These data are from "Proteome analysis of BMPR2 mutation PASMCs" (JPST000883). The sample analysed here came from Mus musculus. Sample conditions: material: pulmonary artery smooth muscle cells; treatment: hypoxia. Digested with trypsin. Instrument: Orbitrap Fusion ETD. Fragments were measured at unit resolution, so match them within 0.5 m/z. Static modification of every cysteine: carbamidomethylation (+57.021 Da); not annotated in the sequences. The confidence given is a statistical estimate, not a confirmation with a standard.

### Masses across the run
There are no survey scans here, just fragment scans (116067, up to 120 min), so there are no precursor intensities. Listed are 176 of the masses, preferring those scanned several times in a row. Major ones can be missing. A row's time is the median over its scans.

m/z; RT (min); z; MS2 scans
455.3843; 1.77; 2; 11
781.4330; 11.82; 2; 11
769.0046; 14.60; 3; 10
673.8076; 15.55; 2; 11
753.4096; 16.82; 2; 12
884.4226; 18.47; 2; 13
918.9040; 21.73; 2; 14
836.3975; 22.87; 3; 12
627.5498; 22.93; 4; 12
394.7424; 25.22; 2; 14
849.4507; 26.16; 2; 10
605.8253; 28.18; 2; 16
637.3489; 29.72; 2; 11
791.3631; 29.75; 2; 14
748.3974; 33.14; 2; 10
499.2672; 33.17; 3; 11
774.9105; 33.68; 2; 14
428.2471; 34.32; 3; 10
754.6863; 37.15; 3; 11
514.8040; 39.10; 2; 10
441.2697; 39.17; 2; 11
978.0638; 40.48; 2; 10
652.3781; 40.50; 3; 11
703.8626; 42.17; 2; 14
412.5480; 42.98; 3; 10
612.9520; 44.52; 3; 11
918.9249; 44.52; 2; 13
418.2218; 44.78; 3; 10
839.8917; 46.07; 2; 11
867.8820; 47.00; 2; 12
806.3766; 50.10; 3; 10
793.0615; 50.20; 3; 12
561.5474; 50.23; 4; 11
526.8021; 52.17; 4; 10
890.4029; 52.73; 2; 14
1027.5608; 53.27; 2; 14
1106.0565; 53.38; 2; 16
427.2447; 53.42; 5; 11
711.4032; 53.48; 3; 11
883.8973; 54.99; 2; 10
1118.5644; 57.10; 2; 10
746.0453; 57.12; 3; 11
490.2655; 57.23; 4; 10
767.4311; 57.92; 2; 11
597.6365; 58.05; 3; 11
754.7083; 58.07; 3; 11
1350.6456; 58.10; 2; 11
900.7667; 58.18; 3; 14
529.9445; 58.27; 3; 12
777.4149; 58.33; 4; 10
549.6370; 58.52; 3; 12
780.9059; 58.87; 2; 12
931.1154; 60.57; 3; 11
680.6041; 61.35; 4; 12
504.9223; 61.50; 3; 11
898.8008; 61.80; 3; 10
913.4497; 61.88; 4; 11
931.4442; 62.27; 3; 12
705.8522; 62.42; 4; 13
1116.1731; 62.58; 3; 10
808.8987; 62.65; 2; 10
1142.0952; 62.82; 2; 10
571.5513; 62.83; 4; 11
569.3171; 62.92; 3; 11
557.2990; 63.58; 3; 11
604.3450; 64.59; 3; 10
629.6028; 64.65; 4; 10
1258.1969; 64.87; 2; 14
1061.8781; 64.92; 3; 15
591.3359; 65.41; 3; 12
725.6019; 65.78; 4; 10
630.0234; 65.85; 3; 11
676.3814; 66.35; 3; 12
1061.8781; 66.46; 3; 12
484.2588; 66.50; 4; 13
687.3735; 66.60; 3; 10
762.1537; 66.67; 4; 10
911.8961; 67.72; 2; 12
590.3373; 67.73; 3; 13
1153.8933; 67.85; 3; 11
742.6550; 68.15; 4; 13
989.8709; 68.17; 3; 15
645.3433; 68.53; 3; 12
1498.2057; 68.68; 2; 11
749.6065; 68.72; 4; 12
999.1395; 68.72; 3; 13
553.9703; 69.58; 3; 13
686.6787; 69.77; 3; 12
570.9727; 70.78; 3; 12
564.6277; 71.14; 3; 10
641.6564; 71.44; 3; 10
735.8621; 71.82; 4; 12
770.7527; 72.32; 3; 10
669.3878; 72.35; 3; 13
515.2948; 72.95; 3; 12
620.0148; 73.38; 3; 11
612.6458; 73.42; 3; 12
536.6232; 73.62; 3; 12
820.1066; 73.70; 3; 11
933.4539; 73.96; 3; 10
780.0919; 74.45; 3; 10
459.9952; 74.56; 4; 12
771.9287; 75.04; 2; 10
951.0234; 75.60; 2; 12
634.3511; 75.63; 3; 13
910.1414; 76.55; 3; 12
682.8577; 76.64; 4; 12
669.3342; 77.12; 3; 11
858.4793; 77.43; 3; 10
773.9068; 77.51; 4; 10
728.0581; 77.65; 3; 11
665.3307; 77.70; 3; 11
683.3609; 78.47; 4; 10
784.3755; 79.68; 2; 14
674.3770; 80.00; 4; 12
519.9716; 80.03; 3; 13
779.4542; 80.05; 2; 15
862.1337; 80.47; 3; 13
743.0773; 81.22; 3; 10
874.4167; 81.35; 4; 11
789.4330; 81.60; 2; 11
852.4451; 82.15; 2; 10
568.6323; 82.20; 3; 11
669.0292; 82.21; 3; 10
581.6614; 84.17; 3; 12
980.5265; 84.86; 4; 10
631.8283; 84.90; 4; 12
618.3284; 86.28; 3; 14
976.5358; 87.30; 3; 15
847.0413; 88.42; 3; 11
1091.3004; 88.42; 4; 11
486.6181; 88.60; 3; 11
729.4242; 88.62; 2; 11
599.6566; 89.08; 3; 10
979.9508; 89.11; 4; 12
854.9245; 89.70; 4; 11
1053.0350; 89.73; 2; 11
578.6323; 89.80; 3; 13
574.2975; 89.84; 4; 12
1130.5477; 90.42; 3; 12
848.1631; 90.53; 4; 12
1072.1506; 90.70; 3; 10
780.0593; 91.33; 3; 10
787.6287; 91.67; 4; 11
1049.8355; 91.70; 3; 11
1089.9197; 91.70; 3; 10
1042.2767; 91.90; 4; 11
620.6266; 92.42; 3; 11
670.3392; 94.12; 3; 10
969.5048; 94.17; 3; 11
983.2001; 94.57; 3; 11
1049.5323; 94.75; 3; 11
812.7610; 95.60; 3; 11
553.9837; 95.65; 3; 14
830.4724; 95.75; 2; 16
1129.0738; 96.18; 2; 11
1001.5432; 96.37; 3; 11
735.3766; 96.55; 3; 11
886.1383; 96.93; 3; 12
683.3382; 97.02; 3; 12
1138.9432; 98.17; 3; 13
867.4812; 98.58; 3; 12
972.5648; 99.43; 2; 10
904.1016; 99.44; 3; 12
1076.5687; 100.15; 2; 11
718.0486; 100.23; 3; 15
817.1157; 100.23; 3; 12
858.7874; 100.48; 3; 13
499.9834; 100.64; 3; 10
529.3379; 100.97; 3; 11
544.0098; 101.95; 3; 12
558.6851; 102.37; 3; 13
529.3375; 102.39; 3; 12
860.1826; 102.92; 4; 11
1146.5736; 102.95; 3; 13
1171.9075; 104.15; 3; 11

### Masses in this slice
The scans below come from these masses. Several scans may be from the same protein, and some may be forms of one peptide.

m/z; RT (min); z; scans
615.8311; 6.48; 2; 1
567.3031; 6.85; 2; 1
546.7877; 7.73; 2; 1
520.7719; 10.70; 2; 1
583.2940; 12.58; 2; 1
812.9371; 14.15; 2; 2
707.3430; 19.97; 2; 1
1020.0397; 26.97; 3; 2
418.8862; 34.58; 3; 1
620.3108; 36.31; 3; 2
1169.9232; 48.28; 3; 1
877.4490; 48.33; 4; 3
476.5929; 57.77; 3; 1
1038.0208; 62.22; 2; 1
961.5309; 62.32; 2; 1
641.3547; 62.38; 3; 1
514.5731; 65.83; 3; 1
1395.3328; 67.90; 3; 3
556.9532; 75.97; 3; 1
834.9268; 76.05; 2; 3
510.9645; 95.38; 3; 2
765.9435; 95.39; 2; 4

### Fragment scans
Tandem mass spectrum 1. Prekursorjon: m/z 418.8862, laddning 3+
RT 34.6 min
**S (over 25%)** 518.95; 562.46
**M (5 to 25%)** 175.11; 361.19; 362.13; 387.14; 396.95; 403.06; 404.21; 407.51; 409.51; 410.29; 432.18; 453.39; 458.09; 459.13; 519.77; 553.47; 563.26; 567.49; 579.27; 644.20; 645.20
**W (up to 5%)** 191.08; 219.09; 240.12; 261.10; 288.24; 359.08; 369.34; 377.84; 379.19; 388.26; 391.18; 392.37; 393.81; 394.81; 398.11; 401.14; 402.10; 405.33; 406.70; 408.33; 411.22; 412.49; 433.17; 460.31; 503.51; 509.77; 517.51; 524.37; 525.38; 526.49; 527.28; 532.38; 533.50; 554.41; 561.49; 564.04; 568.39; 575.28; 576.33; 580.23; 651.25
Hits:
1. MSMTLSSLKEK	0.99
Protein: Cytosolic phospholipase A2 (Pla2g4a, P47713)
Peak assignments: {"b2": 219.09, "y3-17": 387.14, "y3-17 13C": 388.26, "y7^2": 403.06, "y8^2": 453.39, "y9^2": 518.95, "y10-18^2": 553.47, "y10^2": 562.46, "b6": 651.25}

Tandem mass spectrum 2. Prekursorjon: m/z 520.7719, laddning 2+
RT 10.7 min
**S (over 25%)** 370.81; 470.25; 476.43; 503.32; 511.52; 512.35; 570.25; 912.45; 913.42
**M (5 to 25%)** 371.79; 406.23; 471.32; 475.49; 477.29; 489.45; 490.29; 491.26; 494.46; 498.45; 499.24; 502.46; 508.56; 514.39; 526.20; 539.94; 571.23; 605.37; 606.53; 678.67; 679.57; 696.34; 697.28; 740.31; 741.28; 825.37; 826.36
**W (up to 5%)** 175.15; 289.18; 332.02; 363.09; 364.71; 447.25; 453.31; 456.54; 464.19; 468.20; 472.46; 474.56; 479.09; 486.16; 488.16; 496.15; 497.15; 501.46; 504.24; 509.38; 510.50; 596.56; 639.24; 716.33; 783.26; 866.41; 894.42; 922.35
Hits:
1. KSEGLYSTR	0.99
Protein: Cytosolic phospholipase A2 (Pla2g4a, P47713)
Peak assignments: {"y1": 175.15, "y3": 363.09, "p-18^2": 511.52, "y4": 526.20, "y5": 639.24, "y6": 696.34, "y6 13C": 697.28, "y7": 825.37, "y7 13C": 826.36, "b8": 866.41, "y8-18": 894.42, "y8": 912.45, "y8 13C": 913.42}

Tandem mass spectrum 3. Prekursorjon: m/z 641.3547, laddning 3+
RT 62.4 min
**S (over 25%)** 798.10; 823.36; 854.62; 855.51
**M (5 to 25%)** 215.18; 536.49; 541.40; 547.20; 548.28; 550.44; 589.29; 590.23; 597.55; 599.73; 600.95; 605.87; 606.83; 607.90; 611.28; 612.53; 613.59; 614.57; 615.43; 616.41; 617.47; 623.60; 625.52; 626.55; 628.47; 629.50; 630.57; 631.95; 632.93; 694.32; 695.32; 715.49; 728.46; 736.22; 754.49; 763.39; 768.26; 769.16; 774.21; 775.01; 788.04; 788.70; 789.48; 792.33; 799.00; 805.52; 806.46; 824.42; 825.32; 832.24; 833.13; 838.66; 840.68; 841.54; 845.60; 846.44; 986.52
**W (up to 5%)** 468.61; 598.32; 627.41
Hits:
1. TLLSEKLNSIEFADTIK	0.99
Protein: Transferrin receptor protein 1 (Tfrc, Q62351)
Peak assignments: {"b2": 215.18, "b10-18^2": 541.40, "y5": 547.20, "b10^2": 550.44, "y6": 694.32, "y6 13C": 695.32, "y13^2": 754.49, "y14^2": 798.10, "y7": 823.36, "y7 13C": 824.42, "y15-18^2": 845.60, "y15^2": 854.62, "b9": 986.52}

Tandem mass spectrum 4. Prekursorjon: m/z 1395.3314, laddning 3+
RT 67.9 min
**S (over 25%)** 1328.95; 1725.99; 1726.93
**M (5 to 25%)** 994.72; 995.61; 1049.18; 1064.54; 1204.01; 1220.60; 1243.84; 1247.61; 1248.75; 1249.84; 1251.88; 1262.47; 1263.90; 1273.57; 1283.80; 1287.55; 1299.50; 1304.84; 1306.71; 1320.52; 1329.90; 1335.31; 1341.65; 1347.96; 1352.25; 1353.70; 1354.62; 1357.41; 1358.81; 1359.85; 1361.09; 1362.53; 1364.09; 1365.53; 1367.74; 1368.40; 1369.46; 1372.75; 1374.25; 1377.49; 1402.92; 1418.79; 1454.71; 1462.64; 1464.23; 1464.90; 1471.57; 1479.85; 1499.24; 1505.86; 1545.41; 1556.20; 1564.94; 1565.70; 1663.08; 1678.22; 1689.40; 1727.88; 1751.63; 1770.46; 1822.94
Hits: not identified

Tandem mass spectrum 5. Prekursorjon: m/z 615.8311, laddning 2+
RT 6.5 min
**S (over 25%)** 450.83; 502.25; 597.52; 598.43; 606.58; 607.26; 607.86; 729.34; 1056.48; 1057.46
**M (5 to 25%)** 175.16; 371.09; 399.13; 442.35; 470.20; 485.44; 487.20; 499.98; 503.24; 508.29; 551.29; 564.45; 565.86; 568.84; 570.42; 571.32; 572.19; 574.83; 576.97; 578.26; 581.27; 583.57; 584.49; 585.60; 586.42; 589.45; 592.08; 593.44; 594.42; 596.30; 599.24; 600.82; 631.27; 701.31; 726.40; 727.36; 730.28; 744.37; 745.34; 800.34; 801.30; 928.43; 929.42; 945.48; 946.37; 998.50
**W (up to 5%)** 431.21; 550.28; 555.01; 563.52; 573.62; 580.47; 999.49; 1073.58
Hits:
1. SQDRLEAQKR	0.99
Protein: Nucleobindin-1 (Nucb1, Q02819)
Peak assignments: {"y1": 175.16, "y3": 431.21, "y7^2": 450.83, "b4-17": 470.20, "b4": 487.20, "y4": 502.25, "y4 13C": 503.24, "y8^2": 508.29, "p-18^2": 607.26, "y5": 631.27, "a6": 701.31, "y6-18": 726.40, "b6": 729.34, "b6 13C": 730.28, "y6": 744.37, "y6 13C": 745.34, "b7": 800.34, "b7 13C": 801.30, "b8": 928.43, "b8 13C": 929.42, "y8-17": 998.50, "b9": 1056.48, "b9 13C": 1057.46}

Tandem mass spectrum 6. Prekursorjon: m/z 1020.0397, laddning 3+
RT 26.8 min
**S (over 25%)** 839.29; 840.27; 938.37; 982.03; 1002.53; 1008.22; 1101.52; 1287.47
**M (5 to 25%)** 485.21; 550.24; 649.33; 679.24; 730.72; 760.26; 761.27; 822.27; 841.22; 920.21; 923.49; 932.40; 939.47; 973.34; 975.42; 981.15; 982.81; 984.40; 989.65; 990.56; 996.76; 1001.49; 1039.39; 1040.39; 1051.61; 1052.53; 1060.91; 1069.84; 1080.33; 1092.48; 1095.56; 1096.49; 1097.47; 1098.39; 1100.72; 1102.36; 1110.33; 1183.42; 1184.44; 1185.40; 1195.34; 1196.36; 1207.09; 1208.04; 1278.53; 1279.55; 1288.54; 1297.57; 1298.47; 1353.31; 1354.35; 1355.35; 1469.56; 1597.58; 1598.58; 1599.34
Hits:
1. VNDGVCDCCDGTDEYNSGTVCENTCR as its M+1 isotope	0.25
2. VNDGVCDCCDGTDEYN(+0.98)SGTVCENTCR	0.10
3. something unlisted	0.65
A deamidated peptide is hard to tell from a heavier isotope of the unmodified one.
Protein: Glucosidase 2 subunit beta (Prkcsh, O08795), if the peptide is right
Peak assignments, taking the likeliest candidate: {"b5": 485.21, "y4": 550.24, "y11^2": 649.33, "y5": 679.24, "b7": 760.26, "y6-17": 822.27, "y6": 839.29, "y6 13C": 840.27, "b8": 920.21, "y7": 938.37, "y7 13C": 939.47, "y17^2": 989.65, "y8": 1039.39, "y8 13C": 1040.39, "y18^2": 1069.84, "b9": 1080.33, "y9": 1096.49, "y9 13C": 1097.47, "y10": 1183.42, "y10 13C": 1184.44, "b10": 1195.34, "b10 13C": 1196.36, "y20^2": 1207.09, "y11": 1297.57, "y11 13C": 1298.47, "b14": 1597.58, "b14 13C": 1598.58}

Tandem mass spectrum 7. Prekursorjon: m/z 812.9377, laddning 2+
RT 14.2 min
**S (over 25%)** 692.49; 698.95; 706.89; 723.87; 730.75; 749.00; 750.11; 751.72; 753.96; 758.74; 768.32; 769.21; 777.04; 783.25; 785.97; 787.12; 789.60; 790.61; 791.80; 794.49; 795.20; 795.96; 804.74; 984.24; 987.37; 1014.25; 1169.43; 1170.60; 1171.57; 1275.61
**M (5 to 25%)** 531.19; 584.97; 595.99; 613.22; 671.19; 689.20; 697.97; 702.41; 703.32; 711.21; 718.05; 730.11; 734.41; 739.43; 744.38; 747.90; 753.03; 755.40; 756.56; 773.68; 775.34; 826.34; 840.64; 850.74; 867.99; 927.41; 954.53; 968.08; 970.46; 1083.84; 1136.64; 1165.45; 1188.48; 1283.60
Hits:
1. KITIGQGSTEKGYSR	0.90
Protein: Monofunctional C1-tetrahydrofolate synthase, mitochondrial (Mthfd1l, Q3V3R1)
Peak assignments: {"y13^2": 692.49, "y6": 739.43, "y14^2": 749.00, "p-17^2": 804.74, "y7": 840.64, "y8": 927.41, "y11": 1169.43}

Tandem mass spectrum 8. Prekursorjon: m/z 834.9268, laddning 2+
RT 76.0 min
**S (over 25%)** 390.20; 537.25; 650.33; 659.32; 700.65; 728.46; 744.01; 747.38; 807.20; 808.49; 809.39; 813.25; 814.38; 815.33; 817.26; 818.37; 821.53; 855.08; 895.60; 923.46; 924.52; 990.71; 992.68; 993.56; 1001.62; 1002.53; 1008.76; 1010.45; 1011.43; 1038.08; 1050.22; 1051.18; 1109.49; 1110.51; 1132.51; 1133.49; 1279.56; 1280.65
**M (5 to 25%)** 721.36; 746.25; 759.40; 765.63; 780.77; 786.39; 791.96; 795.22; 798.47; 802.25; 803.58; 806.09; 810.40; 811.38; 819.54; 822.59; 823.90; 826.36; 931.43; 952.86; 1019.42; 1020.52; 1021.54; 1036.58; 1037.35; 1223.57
Hits:
1. MLMALVSDSALFNTR	0.99
Protein: Cytosolic phospholipase A2 (Pla2g4a, P47713)
Peak assignments: {"y3": 390.20, "y4": 537.25, "y5": 650.33, "b6": 659.32, "y6": 721.36, "b7": 746.25, "y7": 808.49, "y7 13C": 809.39, "y8": 923.46, "y8 13C": 924.52, "y9": 1010.45, "y9 13C": 1011.43, "b10": 1019.42, "y10": 1109.49, "y10 13C": 1110.51, "b11": 1132.51, "b11 13C": 1133.49, "b12": 1279.56}

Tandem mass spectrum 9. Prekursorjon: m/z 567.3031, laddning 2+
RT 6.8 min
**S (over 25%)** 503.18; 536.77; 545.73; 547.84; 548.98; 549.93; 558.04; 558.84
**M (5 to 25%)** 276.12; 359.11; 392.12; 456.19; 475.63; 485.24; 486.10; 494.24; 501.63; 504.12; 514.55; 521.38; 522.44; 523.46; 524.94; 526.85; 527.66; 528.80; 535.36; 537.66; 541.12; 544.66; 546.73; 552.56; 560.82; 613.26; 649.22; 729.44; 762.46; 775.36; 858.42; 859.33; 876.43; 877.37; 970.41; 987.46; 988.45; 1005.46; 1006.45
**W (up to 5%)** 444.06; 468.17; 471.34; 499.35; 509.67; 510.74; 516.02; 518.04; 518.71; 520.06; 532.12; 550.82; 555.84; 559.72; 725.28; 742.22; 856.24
Hits:
1. KENIKENMK	0.99
Protein: Cytosolic phospholipase A2 (Pla2g4a, P47713)
Peak assignments: {"y3": 392.12, "b4-17": 468.17, "b4": 485.24, "b8^2 or y8-18^2": 494.24, "y4-18 or y8^2": 503.18, "p-18^2": 558.04, "b5": 613.26, "y5": 649.22, "b6-17": 725.28, "y6": 762.46, "y7-18": 858.42, "y7-18 13C": 859.33, "y7": 876.43, "y7 13C": 877.37, "b8-17": 970.41, "b8": 987.46, "y8": 1005.46, "y8 13C": 1006.45}

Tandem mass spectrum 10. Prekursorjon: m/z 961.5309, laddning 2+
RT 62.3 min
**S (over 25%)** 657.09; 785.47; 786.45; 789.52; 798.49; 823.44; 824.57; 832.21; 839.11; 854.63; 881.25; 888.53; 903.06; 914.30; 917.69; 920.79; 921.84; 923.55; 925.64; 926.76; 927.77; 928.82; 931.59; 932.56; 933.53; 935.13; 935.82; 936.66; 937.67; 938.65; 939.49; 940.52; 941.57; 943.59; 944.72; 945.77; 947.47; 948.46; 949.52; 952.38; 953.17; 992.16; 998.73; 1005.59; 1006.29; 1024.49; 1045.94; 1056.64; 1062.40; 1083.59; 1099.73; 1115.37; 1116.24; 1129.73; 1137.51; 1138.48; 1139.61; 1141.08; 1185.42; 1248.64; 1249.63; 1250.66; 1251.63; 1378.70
Hits:
1. TLLSEKLNSIEFADTIK	0.99
Protein: Transferrin receptor protein 1 (Tfrc, Q62351)
Peak assignments: {"b7": 785.47, "b7 13C": 786.45, "y7": 823.44, "y15^2": 854.63, "y8": 936.66, "y8 13C": 937.67, "p-18^2": 952.38, "b10": 1099.73, "y10": 1137.51, "y10 13C": 1138.48, "y11": 1250.66, "y11 13C": 1251.63, "y12": 1378.70}

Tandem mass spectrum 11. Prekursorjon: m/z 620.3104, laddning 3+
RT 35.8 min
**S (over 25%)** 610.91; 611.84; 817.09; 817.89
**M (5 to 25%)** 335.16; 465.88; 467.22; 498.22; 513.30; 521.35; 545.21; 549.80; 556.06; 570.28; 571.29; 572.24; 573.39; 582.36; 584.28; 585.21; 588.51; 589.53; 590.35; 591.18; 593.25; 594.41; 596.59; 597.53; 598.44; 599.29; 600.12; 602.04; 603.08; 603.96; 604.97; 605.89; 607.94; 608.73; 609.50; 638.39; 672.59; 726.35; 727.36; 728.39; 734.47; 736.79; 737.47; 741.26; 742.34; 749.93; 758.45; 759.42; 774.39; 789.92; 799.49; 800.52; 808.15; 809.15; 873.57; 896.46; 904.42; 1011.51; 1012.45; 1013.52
Hits:
1. LLCEGLQDPQCRLEK	0.85
2. something unlisted	0.15
Protein: Ribonuclease inhibitor (Rnh1, Q91VI7)
Peak assignments: {"y7^2": 465.88, "b4-18": 498.22, "y4 or y13^3": 545.21, "b5": 573.39, "y11^2": 672.59, "y12^2": 736.79, "y13^2": 817.09, "y14^2": 873.57}

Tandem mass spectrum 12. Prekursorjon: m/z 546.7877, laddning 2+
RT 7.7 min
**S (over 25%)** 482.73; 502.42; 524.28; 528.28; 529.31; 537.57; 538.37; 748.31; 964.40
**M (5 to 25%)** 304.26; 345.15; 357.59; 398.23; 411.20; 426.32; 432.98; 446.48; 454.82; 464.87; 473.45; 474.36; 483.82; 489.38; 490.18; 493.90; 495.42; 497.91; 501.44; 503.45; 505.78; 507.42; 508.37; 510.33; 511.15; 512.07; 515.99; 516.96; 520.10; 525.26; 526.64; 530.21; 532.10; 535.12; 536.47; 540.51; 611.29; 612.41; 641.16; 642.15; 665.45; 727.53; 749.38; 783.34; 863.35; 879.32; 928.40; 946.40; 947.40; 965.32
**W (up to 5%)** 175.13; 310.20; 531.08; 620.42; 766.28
Hits:
1. KTDHSITYK	0.99
Protein: Isoform B0 of Neuropilin-2 (Nrp2, O35375-5)
Peak assignments: {"y2": 310.20, "b3": 345.15, "y3": 411.20, "y8^2": 482.73, "y4": 524.28, "p-18^2": 537.57, "y5": 611.29, "y6": 748.31, "y6 13C": 749.38, "b7-17": 766.28, "b7": 783.34, "y7": 863.35, "b8-18": 928.40, "b8": 946.40, "y8": 964.40, "y8 13C": 965.32}

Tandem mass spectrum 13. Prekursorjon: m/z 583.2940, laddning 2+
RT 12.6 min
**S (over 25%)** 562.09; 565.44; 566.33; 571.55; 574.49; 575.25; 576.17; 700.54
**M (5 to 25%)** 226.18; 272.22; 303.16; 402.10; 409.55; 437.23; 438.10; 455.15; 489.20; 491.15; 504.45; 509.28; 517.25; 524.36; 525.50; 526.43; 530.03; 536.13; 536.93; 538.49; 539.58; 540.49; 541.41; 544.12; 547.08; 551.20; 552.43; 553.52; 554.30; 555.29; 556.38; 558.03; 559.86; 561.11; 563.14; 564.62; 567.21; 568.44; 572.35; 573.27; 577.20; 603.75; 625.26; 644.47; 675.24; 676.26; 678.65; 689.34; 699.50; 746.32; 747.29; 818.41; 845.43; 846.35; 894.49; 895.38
Hits:
1. SASSSAVSSVGAR	0.99
Protein: Polycystin-2 (Pkd2, O35245)
Peak assignments: {"y3": 303.16, "y4 or b5-18": 402.10, "y5": 489.20, "b6": 491.15, "p-18^2": 574.49, "y6": 576.17, "y6 13C": 577.20, "y7": 675.24, "y7 13C": 676.26, "y8": 746.32}

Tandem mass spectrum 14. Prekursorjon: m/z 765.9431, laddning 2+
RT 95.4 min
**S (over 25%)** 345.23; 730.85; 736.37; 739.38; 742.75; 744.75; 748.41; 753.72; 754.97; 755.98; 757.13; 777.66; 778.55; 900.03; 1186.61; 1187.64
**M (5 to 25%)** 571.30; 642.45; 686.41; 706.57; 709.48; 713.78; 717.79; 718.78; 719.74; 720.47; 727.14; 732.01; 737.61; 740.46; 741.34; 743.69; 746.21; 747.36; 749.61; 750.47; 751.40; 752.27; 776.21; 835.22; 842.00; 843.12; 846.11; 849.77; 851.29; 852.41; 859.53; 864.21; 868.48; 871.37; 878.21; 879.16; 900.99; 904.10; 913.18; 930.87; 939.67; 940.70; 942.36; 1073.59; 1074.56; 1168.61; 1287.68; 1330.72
Hits:
1. TVFDEAIIAILTPK	0.99
Protein: Rho-related GTP-binding protein RhoQ (Rhoq, Q8R527)
Peak assignments: {"y3": 345.23, "y5": 571.30, "y6": 642.45, "p-18^2": 757.13, "b7": 776.21, "y8": 868.48, "b8-18": 871.37, "y9": 939.67, "b10": 1073.59, "b10 13C": 1074.56, "b11-18": 1168.61, "b11": 1186.61, "b11 13C": 1187.64, "b12": 1287.68, "y12": 1330.72}

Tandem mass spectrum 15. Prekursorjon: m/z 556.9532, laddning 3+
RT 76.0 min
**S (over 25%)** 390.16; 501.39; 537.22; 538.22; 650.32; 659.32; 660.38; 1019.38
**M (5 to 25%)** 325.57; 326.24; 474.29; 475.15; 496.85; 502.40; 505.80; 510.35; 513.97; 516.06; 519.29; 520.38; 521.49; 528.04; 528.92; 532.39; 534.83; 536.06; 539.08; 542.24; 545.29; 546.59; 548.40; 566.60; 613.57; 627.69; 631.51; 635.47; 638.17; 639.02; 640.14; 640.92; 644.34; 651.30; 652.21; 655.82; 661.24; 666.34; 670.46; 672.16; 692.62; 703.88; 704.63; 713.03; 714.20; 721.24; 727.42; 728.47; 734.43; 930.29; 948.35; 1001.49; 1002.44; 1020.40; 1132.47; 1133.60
Same neutral mass as scan 8, in a different charge state and at about the same time. The peaks in common include scan 8's b6, b10, b11, y3, y4, y5 and y6.
Hits:
1. MLMALVSDSALFNTR	0.90
Protein: Cytosolic phospholipase A2 (Pla2g4a, P47713)
Peak assignments: {"y5^2": 325.57, "y3": 390.16, "y9-18^2": 496.85, "b10-18^2": 501.39, "y9^2": 505.80, "b10^2": 510.35, "y4": 537.22, "y4 13C": 538.22, "b5-18": 542.24, "y5": 650.32, "y5 13C": 651.30, "b6": 659.32, "y13^2": 713.03, "y6": 721.24, "b9": 948.35, "b10": 1019.38, "b10 13C": 1020.40, "b11": 1132.47, "b11 13C": 1133.60}

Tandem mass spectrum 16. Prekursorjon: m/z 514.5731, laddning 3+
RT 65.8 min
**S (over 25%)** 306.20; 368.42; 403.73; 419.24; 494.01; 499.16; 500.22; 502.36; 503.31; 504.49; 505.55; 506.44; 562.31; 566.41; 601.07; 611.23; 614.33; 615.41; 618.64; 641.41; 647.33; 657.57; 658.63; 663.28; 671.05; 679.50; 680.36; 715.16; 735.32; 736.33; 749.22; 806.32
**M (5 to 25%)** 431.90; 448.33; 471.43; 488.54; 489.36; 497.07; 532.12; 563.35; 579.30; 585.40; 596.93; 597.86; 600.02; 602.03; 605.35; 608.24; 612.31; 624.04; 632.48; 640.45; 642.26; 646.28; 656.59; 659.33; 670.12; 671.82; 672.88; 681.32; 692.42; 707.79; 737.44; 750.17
Hits:
1. FDNQDELNFLMR	0.90
Protein: C-type lectin domain family 2 member D (Clec2d, Q91V08)
Peak assignments: {"y2": 306.20, "y3": 419.24, "b7^2": 431.90, "b9^2": 562.31, "y4": 566.41, "b10^2": 618.64, "y10^2": 640.45, "y5": 680.36, "y5 13C": 681.32, "b6": 749.22, "b6 13C": 750.17}

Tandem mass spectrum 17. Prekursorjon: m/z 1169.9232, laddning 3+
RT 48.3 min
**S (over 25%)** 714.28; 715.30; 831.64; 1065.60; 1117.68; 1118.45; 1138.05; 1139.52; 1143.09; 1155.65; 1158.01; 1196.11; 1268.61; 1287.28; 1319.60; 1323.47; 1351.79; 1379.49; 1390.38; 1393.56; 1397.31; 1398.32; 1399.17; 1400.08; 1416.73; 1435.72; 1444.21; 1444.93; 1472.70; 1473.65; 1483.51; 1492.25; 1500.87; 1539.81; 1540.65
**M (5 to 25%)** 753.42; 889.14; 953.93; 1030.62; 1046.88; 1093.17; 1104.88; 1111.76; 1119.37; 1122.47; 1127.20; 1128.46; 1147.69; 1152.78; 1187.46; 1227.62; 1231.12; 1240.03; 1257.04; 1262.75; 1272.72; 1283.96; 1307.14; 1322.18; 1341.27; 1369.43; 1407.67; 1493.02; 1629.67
Hits: no reliable match

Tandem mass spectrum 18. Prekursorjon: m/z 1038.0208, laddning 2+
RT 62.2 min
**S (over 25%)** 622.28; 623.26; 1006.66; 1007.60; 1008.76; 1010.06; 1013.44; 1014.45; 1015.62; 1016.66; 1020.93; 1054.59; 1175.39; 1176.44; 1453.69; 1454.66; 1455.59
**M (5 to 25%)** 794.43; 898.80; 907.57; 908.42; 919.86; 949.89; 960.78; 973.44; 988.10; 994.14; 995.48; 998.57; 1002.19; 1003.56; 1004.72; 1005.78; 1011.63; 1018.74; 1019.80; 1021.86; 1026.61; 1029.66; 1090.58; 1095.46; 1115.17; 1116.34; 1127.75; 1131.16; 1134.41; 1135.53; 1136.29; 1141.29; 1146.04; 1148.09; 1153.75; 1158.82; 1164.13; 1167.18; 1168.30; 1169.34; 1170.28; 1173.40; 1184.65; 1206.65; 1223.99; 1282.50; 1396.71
Hits:
1. TNRFTSSFQGIVDAYGVGR	0.90
Protein: V-type proton ATPase subunit a (Tcirg1, Q91W06)
Peak assignments: {"y6": 622.28, "y6 13C": 623.26, "b7": 794.43, "y10": 1006.66, "y11": 1134.41, "b13": 1453.69, "b13 13C": 1454.66}

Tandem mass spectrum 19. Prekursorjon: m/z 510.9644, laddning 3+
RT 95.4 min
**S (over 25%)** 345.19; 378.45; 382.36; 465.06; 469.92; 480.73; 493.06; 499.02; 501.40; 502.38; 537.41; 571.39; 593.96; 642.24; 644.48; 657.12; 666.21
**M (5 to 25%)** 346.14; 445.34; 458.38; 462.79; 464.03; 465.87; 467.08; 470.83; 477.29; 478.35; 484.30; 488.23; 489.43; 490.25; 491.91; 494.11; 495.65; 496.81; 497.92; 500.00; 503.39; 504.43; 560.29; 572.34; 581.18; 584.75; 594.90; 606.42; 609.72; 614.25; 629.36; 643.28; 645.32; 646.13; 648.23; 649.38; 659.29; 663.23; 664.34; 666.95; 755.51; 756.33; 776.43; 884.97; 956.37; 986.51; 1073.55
Same neutral mass as scan 14, in a different charge state and at about the same time. The peaks in common include scan 14's b7, b10, y3, y5 and y6.
Hits:
1. TVFDEAIIAILTPK	0.99
Protein: Rho-related GTP-binding protein RhoQ (Rhoq, Q8R527)
Peak assignments: {"y3": 345.19, "y7^2": 378.45, "b8^2 or b4-18": 445.34, "y4": 458.38, "b9^2": 480.73, "b10^2": 537.41, "y5": 571.39, "y5 13C": 572.34, "b11^2": 593.96, "y6": 642.24, "y6 13C": 643.28, "b12^2": 644.48, "b6": 663.23, "y12^2": 666.21, "y7": 755.51, "b7": 776.43, "b10": 1073.55}

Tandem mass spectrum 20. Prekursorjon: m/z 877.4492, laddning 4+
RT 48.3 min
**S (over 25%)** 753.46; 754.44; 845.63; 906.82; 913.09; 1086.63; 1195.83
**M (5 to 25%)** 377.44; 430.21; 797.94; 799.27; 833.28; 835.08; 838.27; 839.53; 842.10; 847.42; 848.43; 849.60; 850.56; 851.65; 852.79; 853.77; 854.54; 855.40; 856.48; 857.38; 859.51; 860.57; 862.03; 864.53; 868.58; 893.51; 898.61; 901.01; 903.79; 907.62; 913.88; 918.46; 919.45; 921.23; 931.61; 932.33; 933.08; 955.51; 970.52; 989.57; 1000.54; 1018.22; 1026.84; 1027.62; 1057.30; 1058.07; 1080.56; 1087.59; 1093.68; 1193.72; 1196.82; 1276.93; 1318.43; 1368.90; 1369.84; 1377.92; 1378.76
Hits:
1. LHSAVLGQSHSPPVAADHTEGPFSETTPLLPGTR	0.90
Protein: V-type proton ATPase subunit a (Tcirg1, Q91W06)
Peak assignments: {"y7^2": 377.44, "y4": 430.21, "y7": 753.46, "y7 13C": 754.44, "y8": 854.54, "b9": 893.51, "y9": 955.51, "b20^2": 1018.22, "y23^2": 1195.83, "b25^2": 1276.93, "b27^2": 1377.92}

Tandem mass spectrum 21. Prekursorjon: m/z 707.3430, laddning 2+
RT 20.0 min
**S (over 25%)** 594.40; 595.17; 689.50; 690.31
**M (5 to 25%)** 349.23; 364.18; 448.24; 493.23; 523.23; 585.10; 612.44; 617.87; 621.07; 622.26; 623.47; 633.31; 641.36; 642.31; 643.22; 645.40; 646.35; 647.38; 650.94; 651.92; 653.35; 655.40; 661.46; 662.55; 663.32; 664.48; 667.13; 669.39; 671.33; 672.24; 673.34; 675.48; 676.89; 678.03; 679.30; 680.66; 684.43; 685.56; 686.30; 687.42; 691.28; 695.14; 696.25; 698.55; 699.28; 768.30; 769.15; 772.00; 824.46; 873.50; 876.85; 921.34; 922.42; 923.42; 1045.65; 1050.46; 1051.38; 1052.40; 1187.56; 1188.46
Hits:
1. ILHECDLQTER	0.99
Protein: SEC14-like 3 (S. cerevisiae) (Sec14l3, Q5SQ27)
Peak assignments: {"b3": 364.18, "b4": 493.23, "y9^2": 594.40, "y5": 646.35, "y5 13C": 647.38, "y10^2": 650.94, "b5": 653.35, "p-18^2": 698.55, "b6": 768.30, "y7": 921.34, "y7 13C": 922.42, "y8": 1050.46, "y9": 1187.56, "y9 13C": 1188.46}

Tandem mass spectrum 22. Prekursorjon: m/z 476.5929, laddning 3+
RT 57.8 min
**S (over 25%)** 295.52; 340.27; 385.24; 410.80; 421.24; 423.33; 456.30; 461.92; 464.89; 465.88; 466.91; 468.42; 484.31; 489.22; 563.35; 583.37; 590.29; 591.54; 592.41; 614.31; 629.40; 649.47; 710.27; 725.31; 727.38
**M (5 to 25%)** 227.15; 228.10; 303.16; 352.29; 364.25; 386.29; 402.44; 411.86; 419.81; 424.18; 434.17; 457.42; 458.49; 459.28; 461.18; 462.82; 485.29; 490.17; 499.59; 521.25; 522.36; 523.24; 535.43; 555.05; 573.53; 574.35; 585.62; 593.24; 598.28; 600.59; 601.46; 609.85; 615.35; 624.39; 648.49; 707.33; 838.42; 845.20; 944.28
Hits:
1. LNIDPATITWQR	0.99
Protein: Monofunctional C1-tetrahydrofolate synthase, mitochondrial (Mthfd1l, Q3V3R1)
Peak assignments: {"y2": 303.16, "y5^2": 352.29, "b8-18^2": 410.80, "b8^2": 419.81, "b4": 456.30, "y3": 489.22, "y3 13C": 490.17, "b10^2": 563.35, "y4": 590.29, "b6": 624.39, "b7": 725.31, "b8": 838.42}

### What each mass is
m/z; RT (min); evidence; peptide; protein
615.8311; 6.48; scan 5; SQDRLEAQKR; Nucb1
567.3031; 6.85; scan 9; KENIKENMK; Pla2g4a
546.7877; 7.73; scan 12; KTDHSITYK; Nrp2
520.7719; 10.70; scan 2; KSEGLYSTR; Pla2g4a
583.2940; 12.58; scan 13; SASSSAVSSVGAR; Pkd2
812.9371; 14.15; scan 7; KITIGQGSTEKGYSR; Mthfd1l
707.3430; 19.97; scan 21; ILHECDLQTER; Sec14l3
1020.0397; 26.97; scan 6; VNDGVCDCCDGTDEYNSGTVCENTCR as its M+1 isotope (only a guess); Prkcsh, if the peptide is right
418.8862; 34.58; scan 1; MSMTLSSLKEK; Pla2g4a
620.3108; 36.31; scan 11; LLCEGLQDPQCRLEK; Rnh1
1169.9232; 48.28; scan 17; unknown; -
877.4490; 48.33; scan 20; LHSAVLGQSHSPPVAADHTEGPFSETTPLLPGTR; Tcirg1
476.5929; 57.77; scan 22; LNIDPATITWQR; Mthfd1l
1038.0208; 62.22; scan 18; TNRFTSSFQGIVDAYGVGR; Tcirg1
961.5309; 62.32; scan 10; TLLSEKLNSIEFADTIK; Tfrc
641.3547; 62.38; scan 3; TLLSEKLNSIEFADTIK; Tfrc
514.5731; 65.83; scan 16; FDNQDELNFLMR; Clec2d
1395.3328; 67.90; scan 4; unknown; -
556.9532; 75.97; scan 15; MLMALVSDSALFNTR; Pla2g4a
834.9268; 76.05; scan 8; MLMALVSDSALFNTR; Pla2g4a
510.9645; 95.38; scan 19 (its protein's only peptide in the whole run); TVFDEAIIAILTPK; Rhoq (rests on one peptide)
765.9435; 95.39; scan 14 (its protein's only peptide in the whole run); TVFDEAIIAILTPK; Rhoq (rests on one peptide)

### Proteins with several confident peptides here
- Scans 1, 2, 8, 9 and 15: 4 peptides of Cytosolic phospholipase A2 (Pla2g4a, P47713). These scans cover residues 162-170, 177-185, 308-318 and 468-482 of its 748 residues.
- Scans 7 and 22: 2 peptides of Monofunctional C1-tetrahydrofolate synthase, mitochondrial (Mthfd1l, Q3V3R1). These scans cover residues 563-574 and 585-599 of its 977 residues.
- Scans 18 and 20: 2 peptides of V-type proton ATPase subunit a (Tcirg1, Q91W06). These scans cover residues 127-160 and 365-383 of its 834 residues.